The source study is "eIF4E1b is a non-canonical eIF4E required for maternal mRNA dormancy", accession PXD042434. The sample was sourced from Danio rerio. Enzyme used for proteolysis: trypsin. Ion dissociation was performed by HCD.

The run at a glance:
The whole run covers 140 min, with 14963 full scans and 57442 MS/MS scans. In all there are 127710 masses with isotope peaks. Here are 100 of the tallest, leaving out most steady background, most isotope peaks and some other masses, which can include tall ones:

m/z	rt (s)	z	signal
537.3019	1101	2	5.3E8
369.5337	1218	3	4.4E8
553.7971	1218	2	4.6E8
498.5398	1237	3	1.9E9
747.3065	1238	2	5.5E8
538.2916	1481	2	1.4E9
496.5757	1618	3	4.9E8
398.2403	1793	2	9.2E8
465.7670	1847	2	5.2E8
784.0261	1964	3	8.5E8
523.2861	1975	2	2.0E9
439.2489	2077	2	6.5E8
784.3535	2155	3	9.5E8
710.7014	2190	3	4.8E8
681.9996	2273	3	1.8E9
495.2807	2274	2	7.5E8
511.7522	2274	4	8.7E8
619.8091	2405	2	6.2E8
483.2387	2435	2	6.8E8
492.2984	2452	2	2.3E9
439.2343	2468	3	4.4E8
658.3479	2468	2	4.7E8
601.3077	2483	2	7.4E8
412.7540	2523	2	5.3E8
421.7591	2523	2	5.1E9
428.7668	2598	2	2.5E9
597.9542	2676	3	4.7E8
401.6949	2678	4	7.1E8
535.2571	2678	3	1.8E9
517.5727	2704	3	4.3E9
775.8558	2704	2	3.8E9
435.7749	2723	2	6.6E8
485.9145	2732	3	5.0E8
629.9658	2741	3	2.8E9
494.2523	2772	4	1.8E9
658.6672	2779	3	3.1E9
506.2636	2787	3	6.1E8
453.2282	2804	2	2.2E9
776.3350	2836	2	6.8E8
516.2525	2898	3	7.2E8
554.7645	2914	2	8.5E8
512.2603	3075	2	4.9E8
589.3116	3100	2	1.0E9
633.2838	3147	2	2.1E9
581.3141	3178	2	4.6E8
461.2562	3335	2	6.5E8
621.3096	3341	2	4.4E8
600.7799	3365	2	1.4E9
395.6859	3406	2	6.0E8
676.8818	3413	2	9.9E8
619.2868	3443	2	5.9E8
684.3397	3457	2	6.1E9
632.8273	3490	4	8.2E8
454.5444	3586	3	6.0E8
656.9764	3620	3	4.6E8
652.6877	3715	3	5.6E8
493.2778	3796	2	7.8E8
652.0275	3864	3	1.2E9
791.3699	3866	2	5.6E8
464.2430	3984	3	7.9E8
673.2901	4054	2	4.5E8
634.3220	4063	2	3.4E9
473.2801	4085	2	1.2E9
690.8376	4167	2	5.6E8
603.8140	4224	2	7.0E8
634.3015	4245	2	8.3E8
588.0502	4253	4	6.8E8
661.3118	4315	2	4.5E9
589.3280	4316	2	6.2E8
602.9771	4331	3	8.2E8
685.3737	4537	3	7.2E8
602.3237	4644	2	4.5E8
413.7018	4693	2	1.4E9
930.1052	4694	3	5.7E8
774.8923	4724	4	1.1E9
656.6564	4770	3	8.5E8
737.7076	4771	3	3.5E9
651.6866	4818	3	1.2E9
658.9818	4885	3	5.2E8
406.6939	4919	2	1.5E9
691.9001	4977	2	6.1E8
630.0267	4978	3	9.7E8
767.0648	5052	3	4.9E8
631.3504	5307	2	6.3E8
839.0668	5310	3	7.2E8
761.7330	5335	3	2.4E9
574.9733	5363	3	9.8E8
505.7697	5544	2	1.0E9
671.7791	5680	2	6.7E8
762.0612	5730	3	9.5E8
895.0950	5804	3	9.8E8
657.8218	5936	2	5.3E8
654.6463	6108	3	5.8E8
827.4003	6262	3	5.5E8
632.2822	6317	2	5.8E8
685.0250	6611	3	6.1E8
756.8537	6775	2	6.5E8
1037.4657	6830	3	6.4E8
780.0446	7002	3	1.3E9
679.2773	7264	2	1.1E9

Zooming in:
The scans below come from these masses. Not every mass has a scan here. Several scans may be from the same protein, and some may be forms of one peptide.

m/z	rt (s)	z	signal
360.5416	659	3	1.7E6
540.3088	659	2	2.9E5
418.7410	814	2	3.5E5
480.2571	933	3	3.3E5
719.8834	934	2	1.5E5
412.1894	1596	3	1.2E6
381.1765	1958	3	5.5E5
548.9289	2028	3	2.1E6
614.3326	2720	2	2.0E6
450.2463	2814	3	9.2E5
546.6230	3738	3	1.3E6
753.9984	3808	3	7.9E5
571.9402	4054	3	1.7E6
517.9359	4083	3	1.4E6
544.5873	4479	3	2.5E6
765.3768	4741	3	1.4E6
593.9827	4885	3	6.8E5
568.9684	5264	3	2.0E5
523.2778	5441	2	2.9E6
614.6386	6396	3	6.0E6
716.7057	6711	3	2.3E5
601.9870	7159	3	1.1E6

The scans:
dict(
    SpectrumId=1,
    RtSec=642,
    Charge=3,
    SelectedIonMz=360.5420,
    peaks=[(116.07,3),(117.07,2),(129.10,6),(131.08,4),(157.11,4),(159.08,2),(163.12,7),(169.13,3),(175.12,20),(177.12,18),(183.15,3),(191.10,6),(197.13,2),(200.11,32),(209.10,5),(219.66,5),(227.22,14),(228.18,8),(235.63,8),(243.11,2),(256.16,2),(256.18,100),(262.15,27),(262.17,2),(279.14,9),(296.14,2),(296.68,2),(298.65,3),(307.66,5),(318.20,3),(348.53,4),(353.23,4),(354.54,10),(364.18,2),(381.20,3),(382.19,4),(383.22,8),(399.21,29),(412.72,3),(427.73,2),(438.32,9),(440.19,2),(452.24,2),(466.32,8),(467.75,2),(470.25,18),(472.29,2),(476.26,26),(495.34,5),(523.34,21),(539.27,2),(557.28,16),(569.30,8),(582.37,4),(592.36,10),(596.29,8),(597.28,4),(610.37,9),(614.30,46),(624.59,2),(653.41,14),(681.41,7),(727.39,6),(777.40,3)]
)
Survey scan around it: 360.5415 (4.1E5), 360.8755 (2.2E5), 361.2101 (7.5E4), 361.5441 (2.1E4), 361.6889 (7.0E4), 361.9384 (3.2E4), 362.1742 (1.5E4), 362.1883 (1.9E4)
Call: RVPLGSAHSR (99%)
Identified fragments: 175.12: y1, 262.15: y2, 399.21: y3, 200.11: y3^2, 470.25: y4, 235.63: y4^2, 557.28: y5, 279.14: y5^2, 614.30: y6, 307.66: y6^2, 727.39: y7, 412.72: y8^2, 256.18: b2, 353.23: b3, 177.12: b3^2, 466.32: b4, 523.34: b5, 262.17: b5^2, 610.37: b6, 681.41: b7, 157.11: y1-18, 381.20: y3-18, 382.19: y3-17, 191.10: y3-18^2, 452.24: y4-18, 539.27: y5-18, 596.29: y6-18, 597.28: y6-17, 298.65: y6-18^2, 592.36: b6-18, 296.68: b6-18^2, 228.18: a2, 438.32: a4, 495.34: a5, 582.37: a6, 653.41: a7, 354.54: precursor-18^3, 131.08: int(SA-28), 159.08: int(SA), 169.13: int(VP-28), 197.13: int(VP), 209.10: int(AH), 296.14: int(SAH)

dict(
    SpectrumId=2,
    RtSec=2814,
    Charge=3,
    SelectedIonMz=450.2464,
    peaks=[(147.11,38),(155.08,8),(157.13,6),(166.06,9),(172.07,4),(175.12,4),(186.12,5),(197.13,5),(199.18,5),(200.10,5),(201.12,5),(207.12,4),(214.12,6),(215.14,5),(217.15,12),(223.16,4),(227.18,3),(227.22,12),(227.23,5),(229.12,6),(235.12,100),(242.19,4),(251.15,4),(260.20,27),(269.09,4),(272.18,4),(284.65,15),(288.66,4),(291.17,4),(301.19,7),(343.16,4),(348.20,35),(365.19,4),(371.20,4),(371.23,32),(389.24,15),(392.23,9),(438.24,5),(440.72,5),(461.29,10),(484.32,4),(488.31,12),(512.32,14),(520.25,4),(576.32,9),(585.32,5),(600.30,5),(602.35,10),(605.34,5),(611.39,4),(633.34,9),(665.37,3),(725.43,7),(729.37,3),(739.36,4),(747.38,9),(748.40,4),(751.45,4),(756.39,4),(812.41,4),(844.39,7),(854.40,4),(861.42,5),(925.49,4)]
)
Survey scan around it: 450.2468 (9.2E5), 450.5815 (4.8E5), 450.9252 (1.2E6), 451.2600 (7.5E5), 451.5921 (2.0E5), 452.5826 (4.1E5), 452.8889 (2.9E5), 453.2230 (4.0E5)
Call: PHILDGNNVELK (99%)
Identified fragments: 147.11: y1, 260.20: y2, 389.24: y3, 488.31: y4, 602.35: y5, 235.12: b2, 348.20: b3, 461.29: b4, 576.32: b5, 288.66: b5^2, 633.34: b6, 747.38: b7, 861.42: b8, 242.19: y2-18, 371.23: y3-18, 585.32: y5-17, 756.39: y7-17, 729.37: b7-18, 365.19: b7-18^2, 844.39: b8-17, 207.12: a2, 605.34: a6, 172.07: int(GN), 186.12: int(NV-28), 199.18: int(IL-28), 201.12: int(LD-28), 214.12: int(NV), 223.16: int(HI-28), 227.18: int(IL), 229.12: int(LD), 251.15: int(HI), 343.16: int(NVE)

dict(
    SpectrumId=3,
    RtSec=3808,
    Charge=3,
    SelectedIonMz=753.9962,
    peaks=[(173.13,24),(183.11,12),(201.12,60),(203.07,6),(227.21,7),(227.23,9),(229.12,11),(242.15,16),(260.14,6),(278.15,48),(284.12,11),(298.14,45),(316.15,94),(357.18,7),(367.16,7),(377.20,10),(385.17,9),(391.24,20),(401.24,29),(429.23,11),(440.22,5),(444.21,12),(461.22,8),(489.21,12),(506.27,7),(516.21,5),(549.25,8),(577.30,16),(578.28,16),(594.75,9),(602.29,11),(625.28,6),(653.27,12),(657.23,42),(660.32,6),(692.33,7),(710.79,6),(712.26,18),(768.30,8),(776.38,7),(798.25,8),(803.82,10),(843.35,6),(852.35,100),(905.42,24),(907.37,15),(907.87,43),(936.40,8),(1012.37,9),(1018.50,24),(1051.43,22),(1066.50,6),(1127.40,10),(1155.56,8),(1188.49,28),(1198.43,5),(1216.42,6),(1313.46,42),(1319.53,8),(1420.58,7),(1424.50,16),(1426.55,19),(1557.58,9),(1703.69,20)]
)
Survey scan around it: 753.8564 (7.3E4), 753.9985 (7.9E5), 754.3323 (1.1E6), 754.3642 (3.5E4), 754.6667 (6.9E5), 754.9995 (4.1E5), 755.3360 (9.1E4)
Call: LSDIQPGETMHDEDDADIMK (99%)
Identified fragments: 278.15: y2, 391.24: y3, 506.27: y4, 577.30: y5, 692.33: y6, 936.40: y8, 1051.43: y9, 1188.49: y10, 594.75: y10^2, 1319.53: y11, 1420.58: y12, 710.79: y12^2, 803.82: y14^2, 1703.69: y15, 852.35: y15^2, 201.12: b2, 316.15: b3, 429.23: b4, 260.14: y2-18, 843.35: y15-18^2, 907.37: y16-18^2, 907.87: y16-17^2, 183.11: b2-18, 298.14: b3-18, 173.13: a2, 401.24: a4, 203.07: int(SD), 229.12: int(DI), 242.15: int(IQ), 284.12: int(PGE), 357.18: int(DIQ), 385.17: int(PGET), 444.21: int(SDIQ), 516.21: int(PGETM), 653.27: int(PGETMH)

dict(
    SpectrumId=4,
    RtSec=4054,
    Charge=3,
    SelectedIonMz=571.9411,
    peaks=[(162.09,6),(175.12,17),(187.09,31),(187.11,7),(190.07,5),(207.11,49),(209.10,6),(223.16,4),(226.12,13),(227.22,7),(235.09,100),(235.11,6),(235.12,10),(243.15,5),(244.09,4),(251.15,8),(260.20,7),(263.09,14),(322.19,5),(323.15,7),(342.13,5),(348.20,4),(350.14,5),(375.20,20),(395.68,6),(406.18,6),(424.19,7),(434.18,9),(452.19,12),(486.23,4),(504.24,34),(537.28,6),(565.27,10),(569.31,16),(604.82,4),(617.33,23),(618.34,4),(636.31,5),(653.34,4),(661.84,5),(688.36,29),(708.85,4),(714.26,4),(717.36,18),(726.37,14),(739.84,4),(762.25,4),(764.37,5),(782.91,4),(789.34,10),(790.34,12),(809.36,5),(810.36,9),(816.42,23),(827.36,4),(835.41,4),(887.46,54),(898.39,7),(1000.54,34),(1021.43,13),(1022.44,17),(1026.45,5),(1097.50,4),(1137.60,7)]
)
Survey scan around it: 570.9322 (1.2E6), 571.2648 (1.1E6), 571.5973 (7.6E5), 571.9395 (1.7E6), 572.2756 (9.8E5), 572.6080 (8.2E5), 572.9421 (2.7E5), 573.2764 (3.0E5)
Call: C[+45.9877]LENAHLAQALEAER (90%)
Identified fragments: 175.12: y1, 375.20: y3, 504.24: y4, 617.33: y5, 688.36: y6, 816.42: y7, 887.46: y8, 1000.54: y9, 1137.60: y10, 569.31: y10^2, 604.82: y11^2, 661.84: y12^2, 726.37: y13^2, 782.91: y14^2, 263.09: b2, 714.26: b6, 827.36: b7, 898.39: b8, 1026.45: b9, 1097.50: b10, 486.23: y4-18, 653.34: y12-17^2, 717.36: y13-18^2, 235.09: a2, 209.10: int(AH), 223.16: int(HL-28), 244.09: int(EN), 251.15: int(HL), 322.19: int(AHL), 323.15: int(NAH), 452.19: int(ENAH)

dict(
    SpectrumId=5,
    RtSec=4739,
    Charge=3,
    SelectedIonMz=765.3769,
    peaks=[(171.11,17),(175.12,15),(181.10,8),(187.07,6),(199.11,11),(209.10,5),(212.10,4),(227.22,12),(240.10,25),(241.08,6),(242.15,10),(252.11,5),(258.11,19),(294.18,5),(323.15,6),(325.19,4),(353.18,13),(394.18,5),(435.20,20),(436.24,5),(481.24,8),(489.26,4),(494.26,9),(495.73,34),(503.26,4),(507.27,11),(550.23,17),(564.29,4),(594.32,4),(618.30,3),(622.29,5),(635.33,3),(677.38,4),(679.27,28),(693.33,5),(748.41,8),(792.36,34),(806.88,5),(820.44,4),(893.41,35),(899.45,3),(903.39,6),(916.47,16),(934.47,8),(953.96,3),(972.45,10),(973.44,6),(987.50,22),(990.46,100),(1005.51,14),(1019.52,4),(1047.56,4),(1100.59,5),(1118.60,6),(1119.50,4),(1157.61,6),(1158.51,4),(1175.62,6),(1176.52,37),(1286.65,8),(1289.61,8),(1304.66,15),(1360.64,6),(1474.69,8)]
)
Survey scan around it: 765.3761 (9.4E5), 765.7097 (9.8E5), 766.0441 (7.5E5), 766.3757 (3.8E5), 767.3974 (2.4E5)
Call: EQLQLAHNALGEPTLEDMER (99%)
Identified fragments: 175.12: y1, 435.20: y3, 550.23: y4, 679.27: y5, 792.36: y6, 893.41: y7, 990.46: y8, 495.73: y8^2, 1119.50: y9, 1176.52: y10, 1289.61: y11, 1360.64: y12, 1474.69: y13, 258.11: b2, 820.44: b7, 934.47: b8, 1005.51: b9, 503.26: b9^2, 1118.60: b10, 1175.62: b11, 1304.66: b12, 972.45: y8-18, 973.44: y8-17, 1158.51: y10-18, 953.96: y17-17^2, 240.10: b2-18, 241.08: b2-17, 353.18: b3-18, 481.24: b4-18, 594.32: b5-18, 916.47: b8-18, 987.50: b9-18, 494.26: b9-18^2, 1100.59: b10-18, 1157.61: b11-18, 1286.65: b12-18, 171.11: int(LG), 181.10: int(PT-18), 187.07: int(GE), 199.11: int(PT), 209.10: int(AH), 242.15: int(QL), 252.11: int(HN), 323.15: int(AHN), 394.18: int(AHNA)

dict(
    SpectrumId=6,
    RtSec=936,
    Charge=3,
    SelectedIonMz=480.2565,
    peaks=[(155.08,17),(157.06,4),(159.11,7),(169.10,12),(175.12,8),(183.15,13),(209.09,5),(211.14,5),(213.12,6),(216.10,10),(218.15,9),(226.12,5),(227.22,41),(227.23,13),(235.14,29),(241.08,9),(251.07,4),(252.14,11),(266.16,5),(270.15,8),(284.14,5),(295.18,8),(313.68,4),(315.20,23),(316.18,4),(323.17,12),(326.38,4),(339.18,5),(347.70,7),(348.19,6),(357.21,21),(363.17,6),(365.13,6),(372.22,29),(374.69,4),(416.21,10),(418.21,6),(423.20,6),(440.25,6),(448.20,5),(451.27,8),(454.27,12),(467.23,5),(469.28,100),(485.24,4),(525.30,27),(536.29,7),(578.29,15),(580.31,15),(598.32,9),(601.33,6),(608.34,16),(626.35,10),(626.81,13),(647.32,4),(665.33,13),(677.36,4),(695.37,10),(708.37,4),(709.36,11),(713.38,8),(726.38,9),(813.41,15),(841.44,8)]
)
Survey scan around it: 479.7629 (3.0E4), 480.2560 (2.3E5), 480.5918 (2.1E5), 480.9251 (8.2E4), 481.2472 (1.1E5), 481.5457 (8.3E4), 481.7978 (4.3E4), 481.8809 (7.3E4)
Call: KVEPATSQEPGPAK (99%)
Identified fragments: 218.15: y2, 315.20: y3, 372.22: y4, 469.28: y5, 235.14: y5^2, 598.32: y6, 726.38: y7, 813.41: y8, 357.21: b3, 454.27: b4, 525.30: b5, 626.35: b6, 313.68: b6^2, 713.38: b7, 841.44: b8, 580.31: y6-18, 708.37: y7-18, 709.36: y7-17, 647.32: y13-17^2, 211.14: b2-17, 608.34: b6-18, 695.37: b7-18, 348.19: b7-18^2, 155.08: int(PG), 169.10: int(PA), 216.10: int(SQ), 226.12: int(GPA), 252.14: int(PGP), 270.15: int(PAT), 323.17: int(PGPA), 485.24: int(PATSQ)

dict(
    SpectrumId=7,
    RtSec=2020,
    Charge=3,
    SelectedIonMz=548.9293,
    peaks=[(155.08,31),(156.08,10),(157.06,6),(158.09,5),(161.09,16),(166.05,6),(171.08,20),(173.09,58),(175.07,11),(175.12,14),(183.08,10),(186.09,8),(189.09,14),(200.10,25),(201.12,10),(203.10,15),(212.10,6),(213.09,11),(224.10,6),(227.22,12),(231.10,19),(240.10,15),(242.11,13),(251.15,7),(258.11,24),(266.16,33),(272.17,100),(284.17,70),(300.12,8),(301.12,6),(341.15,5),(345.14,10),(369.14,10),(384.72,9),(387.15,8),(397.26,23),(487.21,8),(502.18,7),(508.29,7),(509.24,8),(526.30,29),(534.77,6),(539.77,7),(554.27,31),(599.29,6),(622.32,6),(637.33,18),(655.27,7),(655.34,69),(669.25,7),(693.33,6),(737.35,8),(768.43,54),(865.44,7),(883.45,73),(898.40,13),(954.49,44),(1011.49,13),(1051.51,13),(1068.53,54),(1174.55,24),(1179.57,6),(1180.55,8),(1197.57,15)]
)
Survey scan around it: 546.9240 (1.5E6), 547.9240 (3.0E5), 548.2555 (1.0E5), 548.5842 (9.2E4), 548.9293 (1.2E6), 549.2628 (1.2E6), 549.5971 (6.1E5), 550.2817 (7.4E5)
Call: ATSSTENADIEEIHK (99%)
Identified fragments: 284.17: y2, 397.26: y3, 526.30: y4, 655.34: y5, 768.43: y6, 384.72: y6^2, 883.45: y7, 954.49: y8, 1068.53: y9, 534.77: y9^2, 1197.57: y10, 599.29: y10^2, 693.33: y12^2, 173.09: b2, 266.16: y2-18, 508.29: y4-18, 637.33: y5-18, 865.44: y7-18, 1051.51: y9-17, 1179.57: y10-18, 1180.55: y10-17, 155.08: b2-18, 242.11: b3-18, 157.06: int(SS-18), 158.09: int(NA-28), 161.09: int(TS-28), 171.08: int(TS-18), 175.07: int(SS), 186.09: int(NA), 189.09: int(TS), 203.10: int(TE-28), 213.09: int(TE-18), 231.10: int(TE), 251.15: int(IH), 301.12: int(NAD), 345.14: int(TEN), 487.21: int(DIEE), 509.24: int(EEIH)

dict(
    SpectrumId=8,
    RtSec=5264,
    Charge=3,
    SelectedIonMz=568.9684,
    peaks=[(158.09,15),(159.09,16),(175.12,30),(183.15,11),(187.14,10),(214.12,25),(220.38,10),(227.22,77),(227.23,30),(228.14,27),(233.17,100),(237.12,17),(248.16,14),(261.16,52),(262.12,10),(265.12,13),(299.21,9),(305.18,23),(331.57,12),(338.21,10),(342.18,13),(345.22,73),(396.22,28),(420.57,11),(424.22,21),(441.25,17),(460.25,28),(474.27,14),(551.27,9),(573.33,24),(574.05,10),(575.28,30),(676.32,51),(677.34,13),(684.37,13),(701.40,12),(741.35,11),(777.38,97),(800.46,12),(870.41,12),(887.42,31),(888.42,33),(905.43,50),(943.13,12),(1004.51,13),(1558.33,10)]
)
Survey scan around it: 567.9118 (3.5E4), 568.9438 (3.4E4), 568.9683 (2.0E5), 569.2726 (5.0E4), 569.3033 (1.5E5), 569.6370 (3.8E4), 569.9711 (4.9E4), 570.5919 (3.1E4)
Call: LFVGGLNVQTTDDGLR (99%)
Identified fragments: 175.12: y1, 345.22: y3, 460.25: y4, 575.28: y5, 676.32: y6, 777.38: y7, 905.43: y8, 1004.51: y9, 261.16: b2, 474.27: b5, 701.40: b7, 800.46: b8, 158.09: y1-17, 887.42: y8-18, 888.42: y8-17, 551.27: y10-17^2, 684.37: b7-17, 233.17: a2, 214.12: int(NV), 228.14: int(LN), 342.18: int(NVQ)

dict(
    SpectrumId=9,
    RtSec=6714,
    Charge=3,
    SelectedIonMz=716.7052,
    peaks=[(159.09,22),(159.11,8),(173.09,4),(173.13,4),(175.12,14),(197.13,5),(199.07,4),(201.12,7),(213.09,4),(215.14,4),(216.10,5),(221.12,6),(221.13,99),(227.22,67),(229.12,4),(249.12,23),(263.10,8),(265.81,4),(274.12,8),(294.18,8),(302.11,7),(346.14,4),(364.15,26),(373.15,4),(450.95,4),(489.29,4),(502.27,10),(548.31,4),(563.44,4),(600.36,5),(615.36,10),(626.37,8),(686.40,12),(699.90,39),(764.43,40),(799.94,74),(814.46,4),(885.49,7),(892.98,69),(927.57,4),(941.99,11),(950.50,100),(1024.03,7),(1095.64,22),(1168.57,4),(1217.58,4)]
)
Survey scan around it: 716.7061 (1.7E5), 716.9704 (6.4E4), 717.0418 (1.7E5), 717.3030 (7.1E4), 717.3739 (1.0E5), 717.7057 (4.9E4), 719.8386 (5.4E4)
Call: TFDWAEFRPIAQALAQQR (99%)
Identified fragments: 175.12: y1, 502.27: y4, 615.36: y5, 686.40: y6, 814.46: y7, 885.49: y8, 1095.64: y10, 626.37: y11^2, 699.90: y12^2, 764.43: y13^2, 799.94: y14^2, 892.98: y15^2, 950.50: y16^2, 1024.03: y17^2, 249.12: b2, 364.15: b3, 941.99: y16-17^2, 346.14: b3-18, 221.13: a2, 263.10: int(FD), 274.12: int(DW-28), 302.11: int(DW), 373.15: int(DWA), 159.09: imm. W

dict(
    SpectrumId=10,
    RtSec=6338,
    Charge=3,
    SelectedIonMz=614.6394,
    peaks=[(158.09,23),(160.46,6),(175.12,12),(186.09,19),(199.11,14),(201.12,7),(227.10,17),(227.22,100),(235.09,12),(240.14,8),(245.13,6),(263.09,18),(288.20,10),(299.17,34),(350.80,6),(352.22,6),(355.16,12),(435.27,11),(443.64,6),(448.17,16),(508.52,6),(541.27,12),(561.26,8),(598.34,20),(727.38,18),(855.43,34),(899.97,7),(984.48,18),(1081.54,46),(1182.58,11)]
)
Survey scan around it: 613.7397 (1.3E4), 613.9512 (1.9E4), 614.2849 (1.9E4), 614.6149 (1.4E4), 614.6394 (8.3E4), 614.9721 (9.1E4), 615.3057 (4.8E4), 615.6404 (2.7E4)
Call: NALC[+45.9877]IVTPEQEYFIR (90%)
Identified fragments: 175.12: y1, 288.20: y2, 435.27: y3, 598.34: y4, 727.38: y5, 855.43: y6, 984.48: y7, 1081.54: y8, 541.27: y8^2, 1182.58: y9, 186.09: b2, 299.17: b3, 448.17: b4, 561.26: b5, 158.09: a2, 199.11: int(TP), 201.12: int(VT), 227.10: int(PE), 235.09: int(LC[+45.9877]-28), 263.09: int(LC[+45.9877]), 355.16: int(PEQ)

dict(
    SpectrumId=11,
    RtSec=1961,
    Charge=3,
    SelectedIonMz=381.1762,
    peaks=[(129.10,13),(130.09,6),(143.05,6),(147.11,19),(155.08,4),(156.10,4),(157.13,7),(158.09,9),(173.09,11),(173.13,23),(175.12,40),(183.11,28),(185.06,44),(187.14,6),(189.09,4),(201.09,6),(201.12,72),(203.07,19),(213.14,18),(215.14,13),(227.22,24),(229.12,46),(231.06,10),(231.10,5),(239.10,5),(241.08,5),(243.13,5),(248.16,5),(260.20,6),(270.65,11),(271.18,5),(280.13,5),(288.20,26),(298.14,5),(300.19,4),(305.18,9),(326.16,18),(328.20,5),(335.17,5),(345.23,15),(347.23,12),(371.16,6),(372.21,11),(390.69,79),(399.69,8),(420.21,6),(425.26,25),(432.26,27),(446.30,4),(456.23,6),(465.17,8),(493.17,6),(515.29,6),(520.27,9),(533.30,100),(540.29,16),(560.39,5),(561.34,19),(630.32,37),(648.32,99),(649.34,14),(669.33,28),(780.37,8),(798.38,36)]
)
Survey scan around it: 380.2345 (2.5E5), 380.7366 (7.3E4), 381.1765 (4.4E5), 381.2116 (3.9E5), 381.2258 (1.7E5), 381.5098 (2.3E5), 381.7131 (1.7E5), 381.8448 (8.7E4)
Call: DDIEEDHLR (99%)
Identified fragments: 175.12: y1, 288.20: y2, 425.26: y3, 213.14: y3^2, 540.29: y4, 270.65: y4^2, 669.33: y5, 335.17: y5^2, 798.38: y6, 399.69: y6^2, 456.23: y7^2, 231.06: b2, 158.09: y1-17, 271.18: y2-17, 326.16: y5-18^2, 780.37: y6-18, 390.69: y6-18^2, 203.07: a2

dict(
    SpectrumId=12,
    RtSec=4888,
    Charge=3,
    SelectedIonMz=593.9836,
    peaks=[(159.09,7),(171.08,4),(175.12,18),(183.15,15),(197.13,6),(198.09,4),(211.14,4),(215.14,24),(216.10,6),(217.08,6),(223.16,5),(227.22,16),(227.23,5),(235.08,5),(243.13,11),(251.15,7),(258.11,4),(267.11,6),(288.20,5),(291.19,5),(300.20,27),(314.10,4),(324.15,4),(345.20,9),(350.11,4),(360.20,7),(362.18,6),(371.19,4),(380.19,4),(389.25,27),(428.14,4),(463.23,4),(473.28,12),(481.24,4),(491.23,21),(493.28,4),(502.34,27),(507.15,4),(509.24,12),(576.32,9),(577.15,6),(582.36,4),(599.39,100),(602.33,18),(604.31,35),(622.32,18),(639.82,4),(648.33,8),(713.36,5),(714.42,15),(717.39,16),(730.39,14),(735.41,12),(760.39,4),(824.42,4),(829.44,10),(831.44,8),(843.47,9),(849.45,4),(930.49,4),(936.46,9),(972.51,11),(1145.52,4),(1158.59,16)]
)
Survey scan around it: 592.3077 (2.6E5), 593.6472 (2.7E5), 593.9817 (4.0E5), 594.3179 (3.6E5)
Call: ELEHLINTDDPLTLR as its M+1 isotope (95%)
Identified fragments: 175.12: y1, 288.20: y2, 389.25: y3, 502.34: y4, 599.39: y5, 300.20: y5^2, 714.42: y6, 829.44: y7, 930.49: y8, 243.13: b2, 509.24: b4, 622.32: b5, 735.41: b6, 849.45: b7, 582.36: y5-17, 291.19: y5-18^2, 760.39: y13-17^2, 491.23: b4-18, 604.31: b5-18, 717.39: b6-18, 831.44: b7-18, 215.14: a2, 481.24: a4, 183.15: int(PL-28), 198.09: int(NT-18), 211.14: int(PL), 216.10: int(NT), 217.08: int(TD), 223.16: int(HL-28), 251.15: int(HL), 267.11: int(EH), 362.18: int(LEH-18), 380.19: int(LEH), 493.28: int(LEHL)

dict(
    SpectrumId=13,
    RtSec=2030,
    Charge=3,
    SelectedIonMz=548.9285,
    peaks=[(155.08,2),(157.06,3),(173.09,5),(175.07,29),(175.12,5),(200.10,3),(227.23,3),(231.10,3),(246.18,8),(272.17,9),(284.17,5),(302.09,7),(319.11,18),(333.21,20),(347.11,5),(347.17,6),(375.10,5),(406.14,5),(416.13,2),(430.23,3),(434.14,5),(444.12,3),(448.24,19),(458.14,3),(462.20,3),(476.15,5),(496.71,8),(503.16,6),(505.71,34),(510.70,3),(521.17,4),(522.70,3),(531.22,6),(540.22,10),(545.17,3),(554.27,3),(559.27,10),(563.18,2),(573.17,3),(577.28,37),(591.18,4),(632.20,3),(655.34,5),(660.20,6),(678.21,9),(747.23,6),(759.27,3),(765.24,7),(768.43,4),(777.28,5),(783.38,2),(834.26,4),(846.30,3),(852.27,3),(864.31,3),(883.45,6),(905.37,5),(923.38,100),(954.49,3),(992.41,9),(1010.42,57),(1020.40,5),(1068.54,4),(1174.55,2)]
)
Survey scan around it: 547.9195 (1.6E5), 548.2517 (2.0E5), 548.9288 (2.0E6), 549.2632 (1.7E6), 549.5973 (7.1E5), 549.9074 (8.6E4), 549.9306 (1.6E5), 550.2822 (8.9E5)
Same precursor as scan 7 and at about the same time. Recurring here: scan 7's b2, y2, y5, y6, y7, y8 and y9.
Call: ATSSTENADIEEIHK (90%)
Identified fragments: 284.17: y2, 655.34: y5, 768.43: y6, 883.45: y7, 954.49: y8, 1068.54: y9, 173.09: b2, 155.08: b2-18

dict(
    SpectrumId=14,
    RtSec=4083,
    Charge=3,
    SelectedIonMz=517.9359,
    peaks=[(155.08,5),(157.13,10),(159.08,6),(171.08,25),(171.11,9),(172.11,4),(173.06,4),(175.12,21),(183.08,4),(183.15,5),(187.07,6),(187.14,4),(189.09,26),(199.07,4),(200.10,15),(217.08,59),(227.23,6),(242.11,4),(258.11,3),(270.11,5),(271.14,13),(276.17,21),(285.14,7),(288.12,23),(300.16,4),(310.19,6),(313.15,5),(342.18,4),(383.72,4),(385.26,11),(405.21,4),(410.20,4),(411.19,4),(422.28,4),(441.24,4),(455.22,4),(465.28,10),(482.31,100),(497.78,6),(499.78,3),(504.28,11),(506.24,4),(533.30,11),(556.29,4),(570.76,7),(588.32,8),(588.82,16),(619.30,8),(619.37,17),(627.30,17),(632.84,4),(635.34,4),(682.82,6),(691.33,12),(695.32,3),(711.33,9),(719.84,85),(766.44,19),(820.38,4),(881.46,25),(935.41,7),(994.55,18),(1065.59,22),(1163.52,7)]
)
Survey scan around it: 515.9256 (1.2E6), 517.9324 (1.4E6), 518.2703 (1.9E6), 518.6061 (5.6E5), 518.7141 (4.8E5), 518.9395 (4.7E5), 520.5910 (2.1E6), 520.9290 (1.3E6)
Call: TDAAQALDFHPPLR (99%)
Identified fragments: 175.12: y1, 385.26: y3, 482.31: y4, 619.37: y5, 310.19: y5^2, 766.44: y6, 383.72: y6^2, 881.46: y7, 441.24: y7^2, 994.55: y8, 497.78: y8^2, 1065.59: y9, 533.30: y9^2, 632.84: y11^2, 217.08: b2, 288.12: b3, 465.28: y4-17, 588.32: y10-18^2, 588.82: y10-17^2, 199.07: b2-18, 270.11: b3-18, 189.09: a2, 159.08: int(DA-28), 172.11: int(AQ-28), 187.07: int(DA), 200.10: int(AQ), 258.11: int(DAA), 271.14: int(AAQ), 285.14: int(FH), 300.16: int(ALD), 342.18: int(AAQA)

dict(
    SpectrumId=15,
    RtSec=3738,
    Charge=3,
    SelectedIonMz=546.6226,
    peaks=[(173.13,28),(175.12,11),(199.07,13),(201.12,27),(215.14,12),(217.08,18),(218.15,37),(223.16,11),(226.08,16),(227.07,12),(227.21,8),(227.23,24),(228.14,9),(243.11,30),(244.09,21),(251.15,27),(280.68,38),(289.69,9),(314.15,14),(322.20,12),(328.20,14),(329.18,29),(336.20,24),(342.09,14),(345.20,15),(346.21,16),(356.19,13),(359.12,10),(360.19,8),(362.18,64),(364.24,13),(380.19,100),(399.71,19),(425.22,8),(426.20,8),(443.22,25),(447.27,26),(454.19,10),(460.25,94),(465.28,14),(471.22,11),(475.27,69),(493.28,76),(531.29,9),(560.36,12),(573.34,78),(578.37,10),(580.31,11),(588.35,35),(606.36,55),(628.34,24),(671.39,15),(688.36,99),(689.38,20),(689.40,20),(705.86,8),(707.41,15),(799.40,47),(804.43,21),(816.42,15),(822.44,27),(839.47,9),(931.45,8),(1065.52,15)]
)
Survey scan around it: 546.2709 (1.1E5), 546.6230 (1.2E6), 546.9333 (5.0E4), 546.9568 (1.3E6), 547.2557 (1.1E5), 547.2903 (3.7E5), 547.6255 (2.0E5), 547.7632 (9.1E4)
Call: ELHLLTDQDLNQAK (99%)
Identified fragments: 218.15: y2, 346.21: y3, 460.25: y4, 573.34: y5, 688.36: y6, 816.42: y7, 931.45: y8, 380.19: b3, 493.28: b4, 606.36: b5, 707.41: b6, 822.44: b7, 1065.52: b9, 201.12: y2-17, 328.20: y3-18, 329.18: y3-17, 443.22: y4-17, 799.40: y7-17, 399.71: y7-18^2, 362.18: b3-18, 475.27: b4-18, 588.35: b5-18, 689.40: b6-18, 345.20: b6-18^2, 804.43: b7-18, 215.14: a2, 465.28: a4, 578.37: a5, 199.07: int(TD-18), 217.08: int(TD), 223.16: int(LH-28), 228.14: int(LN), 243.11: int(NQ), 244.09: int(DQ), 251.15: int(LH), 314.15: int(NQA), 356.19: int(LNQ), 359.12: int(DQD), 364.24: int(LHL), 471.22: int(QDLN)

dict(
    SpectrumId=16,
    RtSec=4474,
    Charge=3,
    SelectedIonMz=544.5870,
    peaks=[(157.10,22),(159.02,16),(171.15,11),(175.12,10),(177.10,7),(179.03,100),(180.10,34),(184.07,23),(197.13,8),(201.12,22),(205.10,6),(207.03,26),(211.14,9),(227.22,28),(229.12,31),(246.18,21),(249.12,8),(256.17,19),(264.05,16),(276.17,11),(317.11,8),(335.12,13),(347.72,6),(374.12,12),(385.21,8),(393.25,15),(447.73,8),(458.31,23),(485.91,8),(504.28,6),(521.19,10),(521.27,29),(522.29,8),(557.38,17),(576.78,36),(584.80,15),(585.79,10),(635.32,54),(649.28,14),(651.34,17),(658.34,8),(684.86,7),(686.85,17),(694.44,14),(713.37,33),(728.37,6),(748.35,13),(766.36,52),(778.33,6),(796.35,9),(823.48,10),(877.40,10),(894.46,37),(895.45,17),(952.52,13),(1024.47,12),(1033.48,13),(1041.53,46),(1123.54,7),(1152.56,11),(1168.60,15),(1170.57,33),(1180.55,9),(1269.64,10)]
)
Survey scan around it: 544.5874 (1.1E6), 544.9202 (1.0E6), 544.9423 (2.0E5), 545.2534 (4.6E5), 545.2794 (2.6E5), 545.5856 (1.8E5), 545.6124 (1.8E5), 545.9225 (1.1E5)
Call: GC[+45.9877]GVVEFKDEEFVK (90%)
Identified fragments: 246.18: y2, 393.25: y3, 197.13: y3^2, 522.29: y4, 651.34: y5, 766.36: y6, 894.46: y7, 447.73: y7^2, 1041.53: y8, 521.27: y8^2, 1170.57: y9, 585.79: y9^2, 1269.64: y10, 635.32: y10^2, 684.86: y11^2, 713.37: y12^2, 207.03: b2, 264.05: b3, 504.28: y4-18, 748.35: y6-18, 1152.56: y9-18, 576.78: y9-18^2, 179.03: a2, 157.10: int(GV), 201.12: int(VE-28), 229.12: int(VE), 256.17: int(GVV), 276.17: int(FK), 374.12: int(DEE), 385.21: int(GVVE)
Probably mixed in: IM[Oxidation]GFSEEEHVGLLR, charge 3, m/z 544.94; its peaks: 175.12: y1, 458.31: y4, 557.38: y5, 694.44: y6, 823.48: y7, 952.52: y8, 1168.60: y10

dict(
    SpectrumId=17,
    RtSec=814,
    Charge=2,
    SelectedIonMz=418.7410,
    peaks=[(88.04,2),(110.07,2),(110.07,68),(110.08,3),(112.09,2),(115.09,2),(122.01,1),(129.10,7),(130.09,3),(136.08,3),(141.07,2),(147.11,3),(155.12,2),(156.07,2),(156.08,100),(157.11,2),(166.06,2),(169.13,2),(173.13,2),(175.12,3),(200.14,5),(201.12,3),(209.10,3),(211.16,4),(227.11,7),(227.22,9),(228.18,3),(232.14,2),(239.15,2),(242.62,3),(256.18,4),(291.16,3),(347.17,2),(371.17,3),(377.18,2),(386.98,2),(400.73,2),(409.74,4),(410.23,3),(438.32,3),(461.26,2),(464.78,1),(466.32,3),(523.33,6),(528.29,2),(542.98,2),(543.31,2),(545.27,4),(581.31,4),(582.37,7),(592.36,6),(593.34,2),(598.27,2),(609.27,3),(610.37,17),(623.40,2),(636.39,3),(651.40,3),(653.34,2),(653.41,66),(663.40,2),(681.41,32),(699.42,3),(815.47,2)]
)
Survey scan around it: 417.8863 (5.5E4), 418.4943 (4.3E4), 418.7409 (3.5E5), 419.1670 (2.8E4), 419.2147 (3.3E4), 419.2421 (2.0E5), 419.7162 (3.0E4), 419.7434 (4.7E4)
Relative to scan 1, this peptide measures about 243.14 Da lighter. Recurring here: that scan's b2, b4, b5, b6 and b7. Shifted by that mass, divided by the ion's charge: scan 1's y3 to 156.08 (y1 here), y4 to 227.11 (y2 here), y6 to 371.17 (y4 here), y8^2 to 291.16 (y6^2 here).
Call: RVPLGSAH (95%)
Identified fragments: 156.08: y1, 227.11: y2, 371.17: y4, 581.31: y6, 291.16: y6^2, 256.18: b2, 466.32: b4, 523.33: b5, 610.37: b6, 681.41: b7, 209.10: y2-18, 239.15: b2-17, 592.36: b6-18, 593.34: b6-17, 663.40: b7-18, 228.18: a2, 438.32: a4, 582.37: a6, 653.41: a7, 409.74: precursor-18^2, 410.23: precursor-17^2, 110.07: imm. H, 112.09: imm. R-17

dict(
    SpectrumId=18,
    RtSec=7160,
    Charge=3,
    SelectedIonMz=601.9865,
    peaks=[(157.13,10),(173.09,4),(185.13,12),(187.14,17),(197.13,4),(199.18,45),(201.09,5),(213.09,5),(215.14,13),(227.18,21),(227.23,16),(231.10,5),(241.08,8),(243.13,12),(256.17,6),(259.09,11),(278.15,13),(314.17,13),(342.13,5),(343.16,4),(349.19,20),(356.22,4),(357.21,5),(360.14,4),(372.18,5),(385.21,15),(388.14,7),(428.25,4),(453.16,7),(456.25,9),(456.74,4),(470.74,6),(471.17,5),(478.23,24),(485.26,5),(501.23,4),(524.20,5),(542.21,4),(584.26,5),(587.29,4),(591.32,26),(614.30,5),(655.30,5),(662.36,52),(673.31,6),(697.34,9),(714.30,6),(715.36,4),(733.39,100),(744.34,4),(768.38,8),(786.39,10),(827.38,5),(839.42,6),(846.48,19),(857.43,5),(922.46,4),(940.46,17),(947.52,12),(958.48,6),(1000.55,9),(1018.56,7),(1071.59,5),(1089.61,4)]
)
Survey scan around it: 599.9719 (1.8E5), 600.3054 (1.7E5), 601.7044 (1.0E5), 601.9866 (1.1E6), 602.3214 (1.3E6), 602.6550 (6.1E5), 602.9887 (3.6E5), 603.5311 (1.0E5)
Call: LLEEETAATIAAIEAMK (99%)
Identified fragments: 278.15: y2, 349.19: y3, 478.23: y4, 591.32: y5, 662.36: y6, 733.39: y7, 846.48: y8, 947.52: y9, 1018.56: y10, 1089.61: y11, 227.18: b2, 356.22: b3, 485.26: b4, 614.30: b5, 715.36: b6, 786.39: b7, 857.43: b8, 958.48: b9, 1000.55: y10-18, 1071.59: y11-18, 697.34: b6-18, 768.38: b7-18, 839.42: b8-18, 940.46: b9-18, 199.18: a2, 157.13: int(IA-28), 173.09: int(TA), 185.13: int(IA), 187.14: int(TI-28), 197.13: int(TI-18), 201.09: int(EA), 213.09: int(ET-18), 215.14: int(TI), 231.10: int(ET), 241.08: int(EE-18), 243.13: int(LE), 256.17: int(IAA), 259.09: int(EE), 314.17: int(AIE), 342.13: int(EET-18), 357.21: int(AATI), 360.14: int(EET), 372.18: int(LEE), 385.21: int(AAIE), 388.14: int(EEE)

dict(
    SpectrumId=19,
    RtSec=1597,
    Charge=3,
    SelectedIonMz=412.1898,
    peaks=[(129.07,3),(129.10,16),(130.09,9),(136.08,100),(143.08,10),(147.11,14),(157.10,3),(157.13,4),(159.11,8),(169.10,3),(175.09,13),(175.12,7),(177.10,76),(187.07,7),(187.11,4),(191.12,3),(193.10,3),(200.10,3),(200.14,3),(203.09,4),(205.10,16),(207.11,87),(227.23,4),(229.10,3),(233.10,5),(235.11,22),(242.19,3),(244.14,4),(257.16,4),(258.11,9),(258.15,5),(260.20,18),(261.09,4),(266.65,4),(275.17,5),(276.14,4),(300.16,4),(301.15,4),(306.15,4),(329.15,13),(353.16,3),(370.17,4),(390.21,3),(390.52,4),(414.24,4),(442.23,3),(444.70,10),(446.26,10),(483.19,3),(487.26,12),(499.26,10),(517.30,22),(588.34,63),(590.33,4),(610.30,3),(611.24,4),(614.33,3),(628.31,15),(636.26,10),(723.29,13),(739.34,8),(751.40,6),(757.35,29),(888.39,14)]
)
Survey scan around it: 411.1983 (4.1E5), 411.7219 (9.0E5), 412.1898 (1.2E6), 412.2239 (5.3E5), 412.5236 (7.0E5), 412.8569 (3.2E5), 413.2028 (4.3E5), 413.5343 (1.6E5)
Call: GFAAMEESHQK (99%)
Identified fragments: 147.11: y1, 275.17: y2, 499.26: y4, 628.31: y5, 757.35: y6, 888.39: y7, 444.70: y7^2, 205.10: b2, 276.14: b3, 129.10: y1-18, 130.09: y1-17, 257.16: y2-18, 258.15: y2-17, 610.30: y5-18, 306.15: y5-17^2, 739.34: y6-18, 370.17: y6-18^2, 177.10: a2, 353.16: int(SHQ), 483.19: int(EESH)

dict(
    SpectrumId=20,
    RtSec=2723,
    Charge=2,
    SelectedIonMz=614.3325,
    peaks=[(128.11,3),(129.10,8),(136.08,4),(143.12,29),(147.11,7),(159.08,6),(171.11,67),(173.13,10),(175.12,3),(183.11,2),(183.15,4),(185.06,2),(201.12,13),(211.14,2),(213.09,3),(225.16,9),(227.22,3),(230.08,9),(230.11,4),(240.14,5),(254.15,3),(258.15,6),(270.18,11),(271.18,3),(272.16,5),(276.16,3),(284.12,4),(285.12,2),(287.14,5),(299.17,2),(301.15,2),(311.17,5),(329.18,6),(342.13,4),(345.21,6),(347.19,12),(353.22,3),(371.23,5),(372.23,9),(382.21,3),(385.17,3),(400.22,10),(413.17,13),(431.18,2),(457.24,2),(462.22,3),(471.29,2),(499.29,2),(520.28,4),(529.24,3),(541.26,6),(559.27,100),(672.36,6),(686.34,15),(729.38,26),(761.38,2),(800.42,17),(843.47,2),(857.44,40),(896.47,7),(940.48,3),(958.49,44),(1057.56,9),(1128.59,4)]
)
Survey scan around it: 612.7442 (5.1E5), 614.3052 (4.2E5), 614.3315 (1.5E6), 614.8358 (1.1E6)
Call: VAVTGAGIPDAEK (99%)
Identified fragments: 147.11: y1, 276.16: y2, 347.19: y3, 462.22: y4, 559.27: y5, 672.36: y6, 729.38: y7, 800.42: y8, 857.44: y9, 958.49: y10, 1057.56: y11, 1128.59: y12, 171.11: b2, 270.18: b3, 371.23: b4, 499.29: b6, 129.10: y1-18, 258.15: y2-18, 329.18: y3-18, 541.26: y5-18, 940.48: y10-18, 520.28: y11-18^2, 353.22: b4-18, 143.12: a2, 471.29: a6, 159.08: int(TG), 173.13: int(VT-28), 183.11: int(VT-18), 183.15: int(IP-28), 201.12: int(VT), 211.14: int(IP), 213.09: int(PD), 230.11: int(TGA), 254.15: int(AVT-18), 272.16: int(AVT), 284.12: int(PDA), 287.14: int(TGAG), 299.17: int(GAGI), 413.17: int(PDAE)

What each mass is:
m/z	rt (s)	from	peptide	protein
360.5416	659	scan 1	RVPLGSAHSR	mprip
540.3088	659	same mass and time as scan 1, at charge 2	RVPLGSAHSR	mprip
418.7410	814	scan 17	RVPLGSAH	mprip
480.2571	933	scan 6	KVEPATSQEPGPAK	mprip
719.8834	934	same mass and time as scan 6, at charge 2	KVEPATSQEPGPAK	mprip
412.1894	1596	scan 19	GFAAMEESHQK	mprip
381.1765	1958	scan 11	DDIEEDHLR	hnrnpa0a
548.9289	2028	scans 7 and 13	ATSSTENADIEEIHK	mprip
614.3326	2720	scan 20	VAVTGAGIPDAEK	mprip
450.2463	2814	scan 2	PHILDGNNVELK	hnrnpa0a
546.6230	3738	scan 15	ELHLLTDQDLNQAK	mprip
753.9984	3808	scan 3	LSDIQPGETMHDEDDADIMK	mprip
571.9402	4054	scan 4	C[+45.9877]LENAHLAQALEAER	mprip
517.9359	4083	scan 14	TDAAQALDFHPPLR	mprip
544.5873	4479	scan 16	GC[+45.9877]GVVEFKDEEFVK	myef2
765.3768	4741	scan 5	EQLQLAHNALGEPTLEDMER	mprip
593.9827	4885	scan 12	ELEHLINTDDPLTLR as its M+1 isotope	mprip
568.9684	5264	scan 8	LFVGGLNVQTTDDGLR	hnrnpa0a
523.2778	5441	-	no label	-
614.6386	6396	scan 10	NALC[+45.9877]IVTPEQEYFIR	mprip
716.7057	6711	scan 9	TFDWAEFRPIAQALAQQR	mprip
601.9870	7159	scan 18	LLEEETAATIAAIEAMK	mprip

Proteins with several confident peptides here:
- Scans 1, 3, 4, 5, 6, 7, 9, 10, 12, 13, 14, 15, 17, 18, 19 and 20: 15 peptides of Myosin phosphatase Rho-interacting protein isoform X1 (mprip, A0AC58GWG1). These scans cover residues 30-43, 117-131, 161-187, 398-411, 584-601, 677-686, 843-857, 1222-1241, 1465-1475, 1498-1514, 1531-1545, 1569-1583 and 1699-1718 of its 1793 residues.
- Scans 2, 8 and 11: 3 peptides of Zgc:77366 (hnrnpa0a, Q6NYB0). These scans cover residues 12-27, 72-83 and 110-118 of its 305 residues.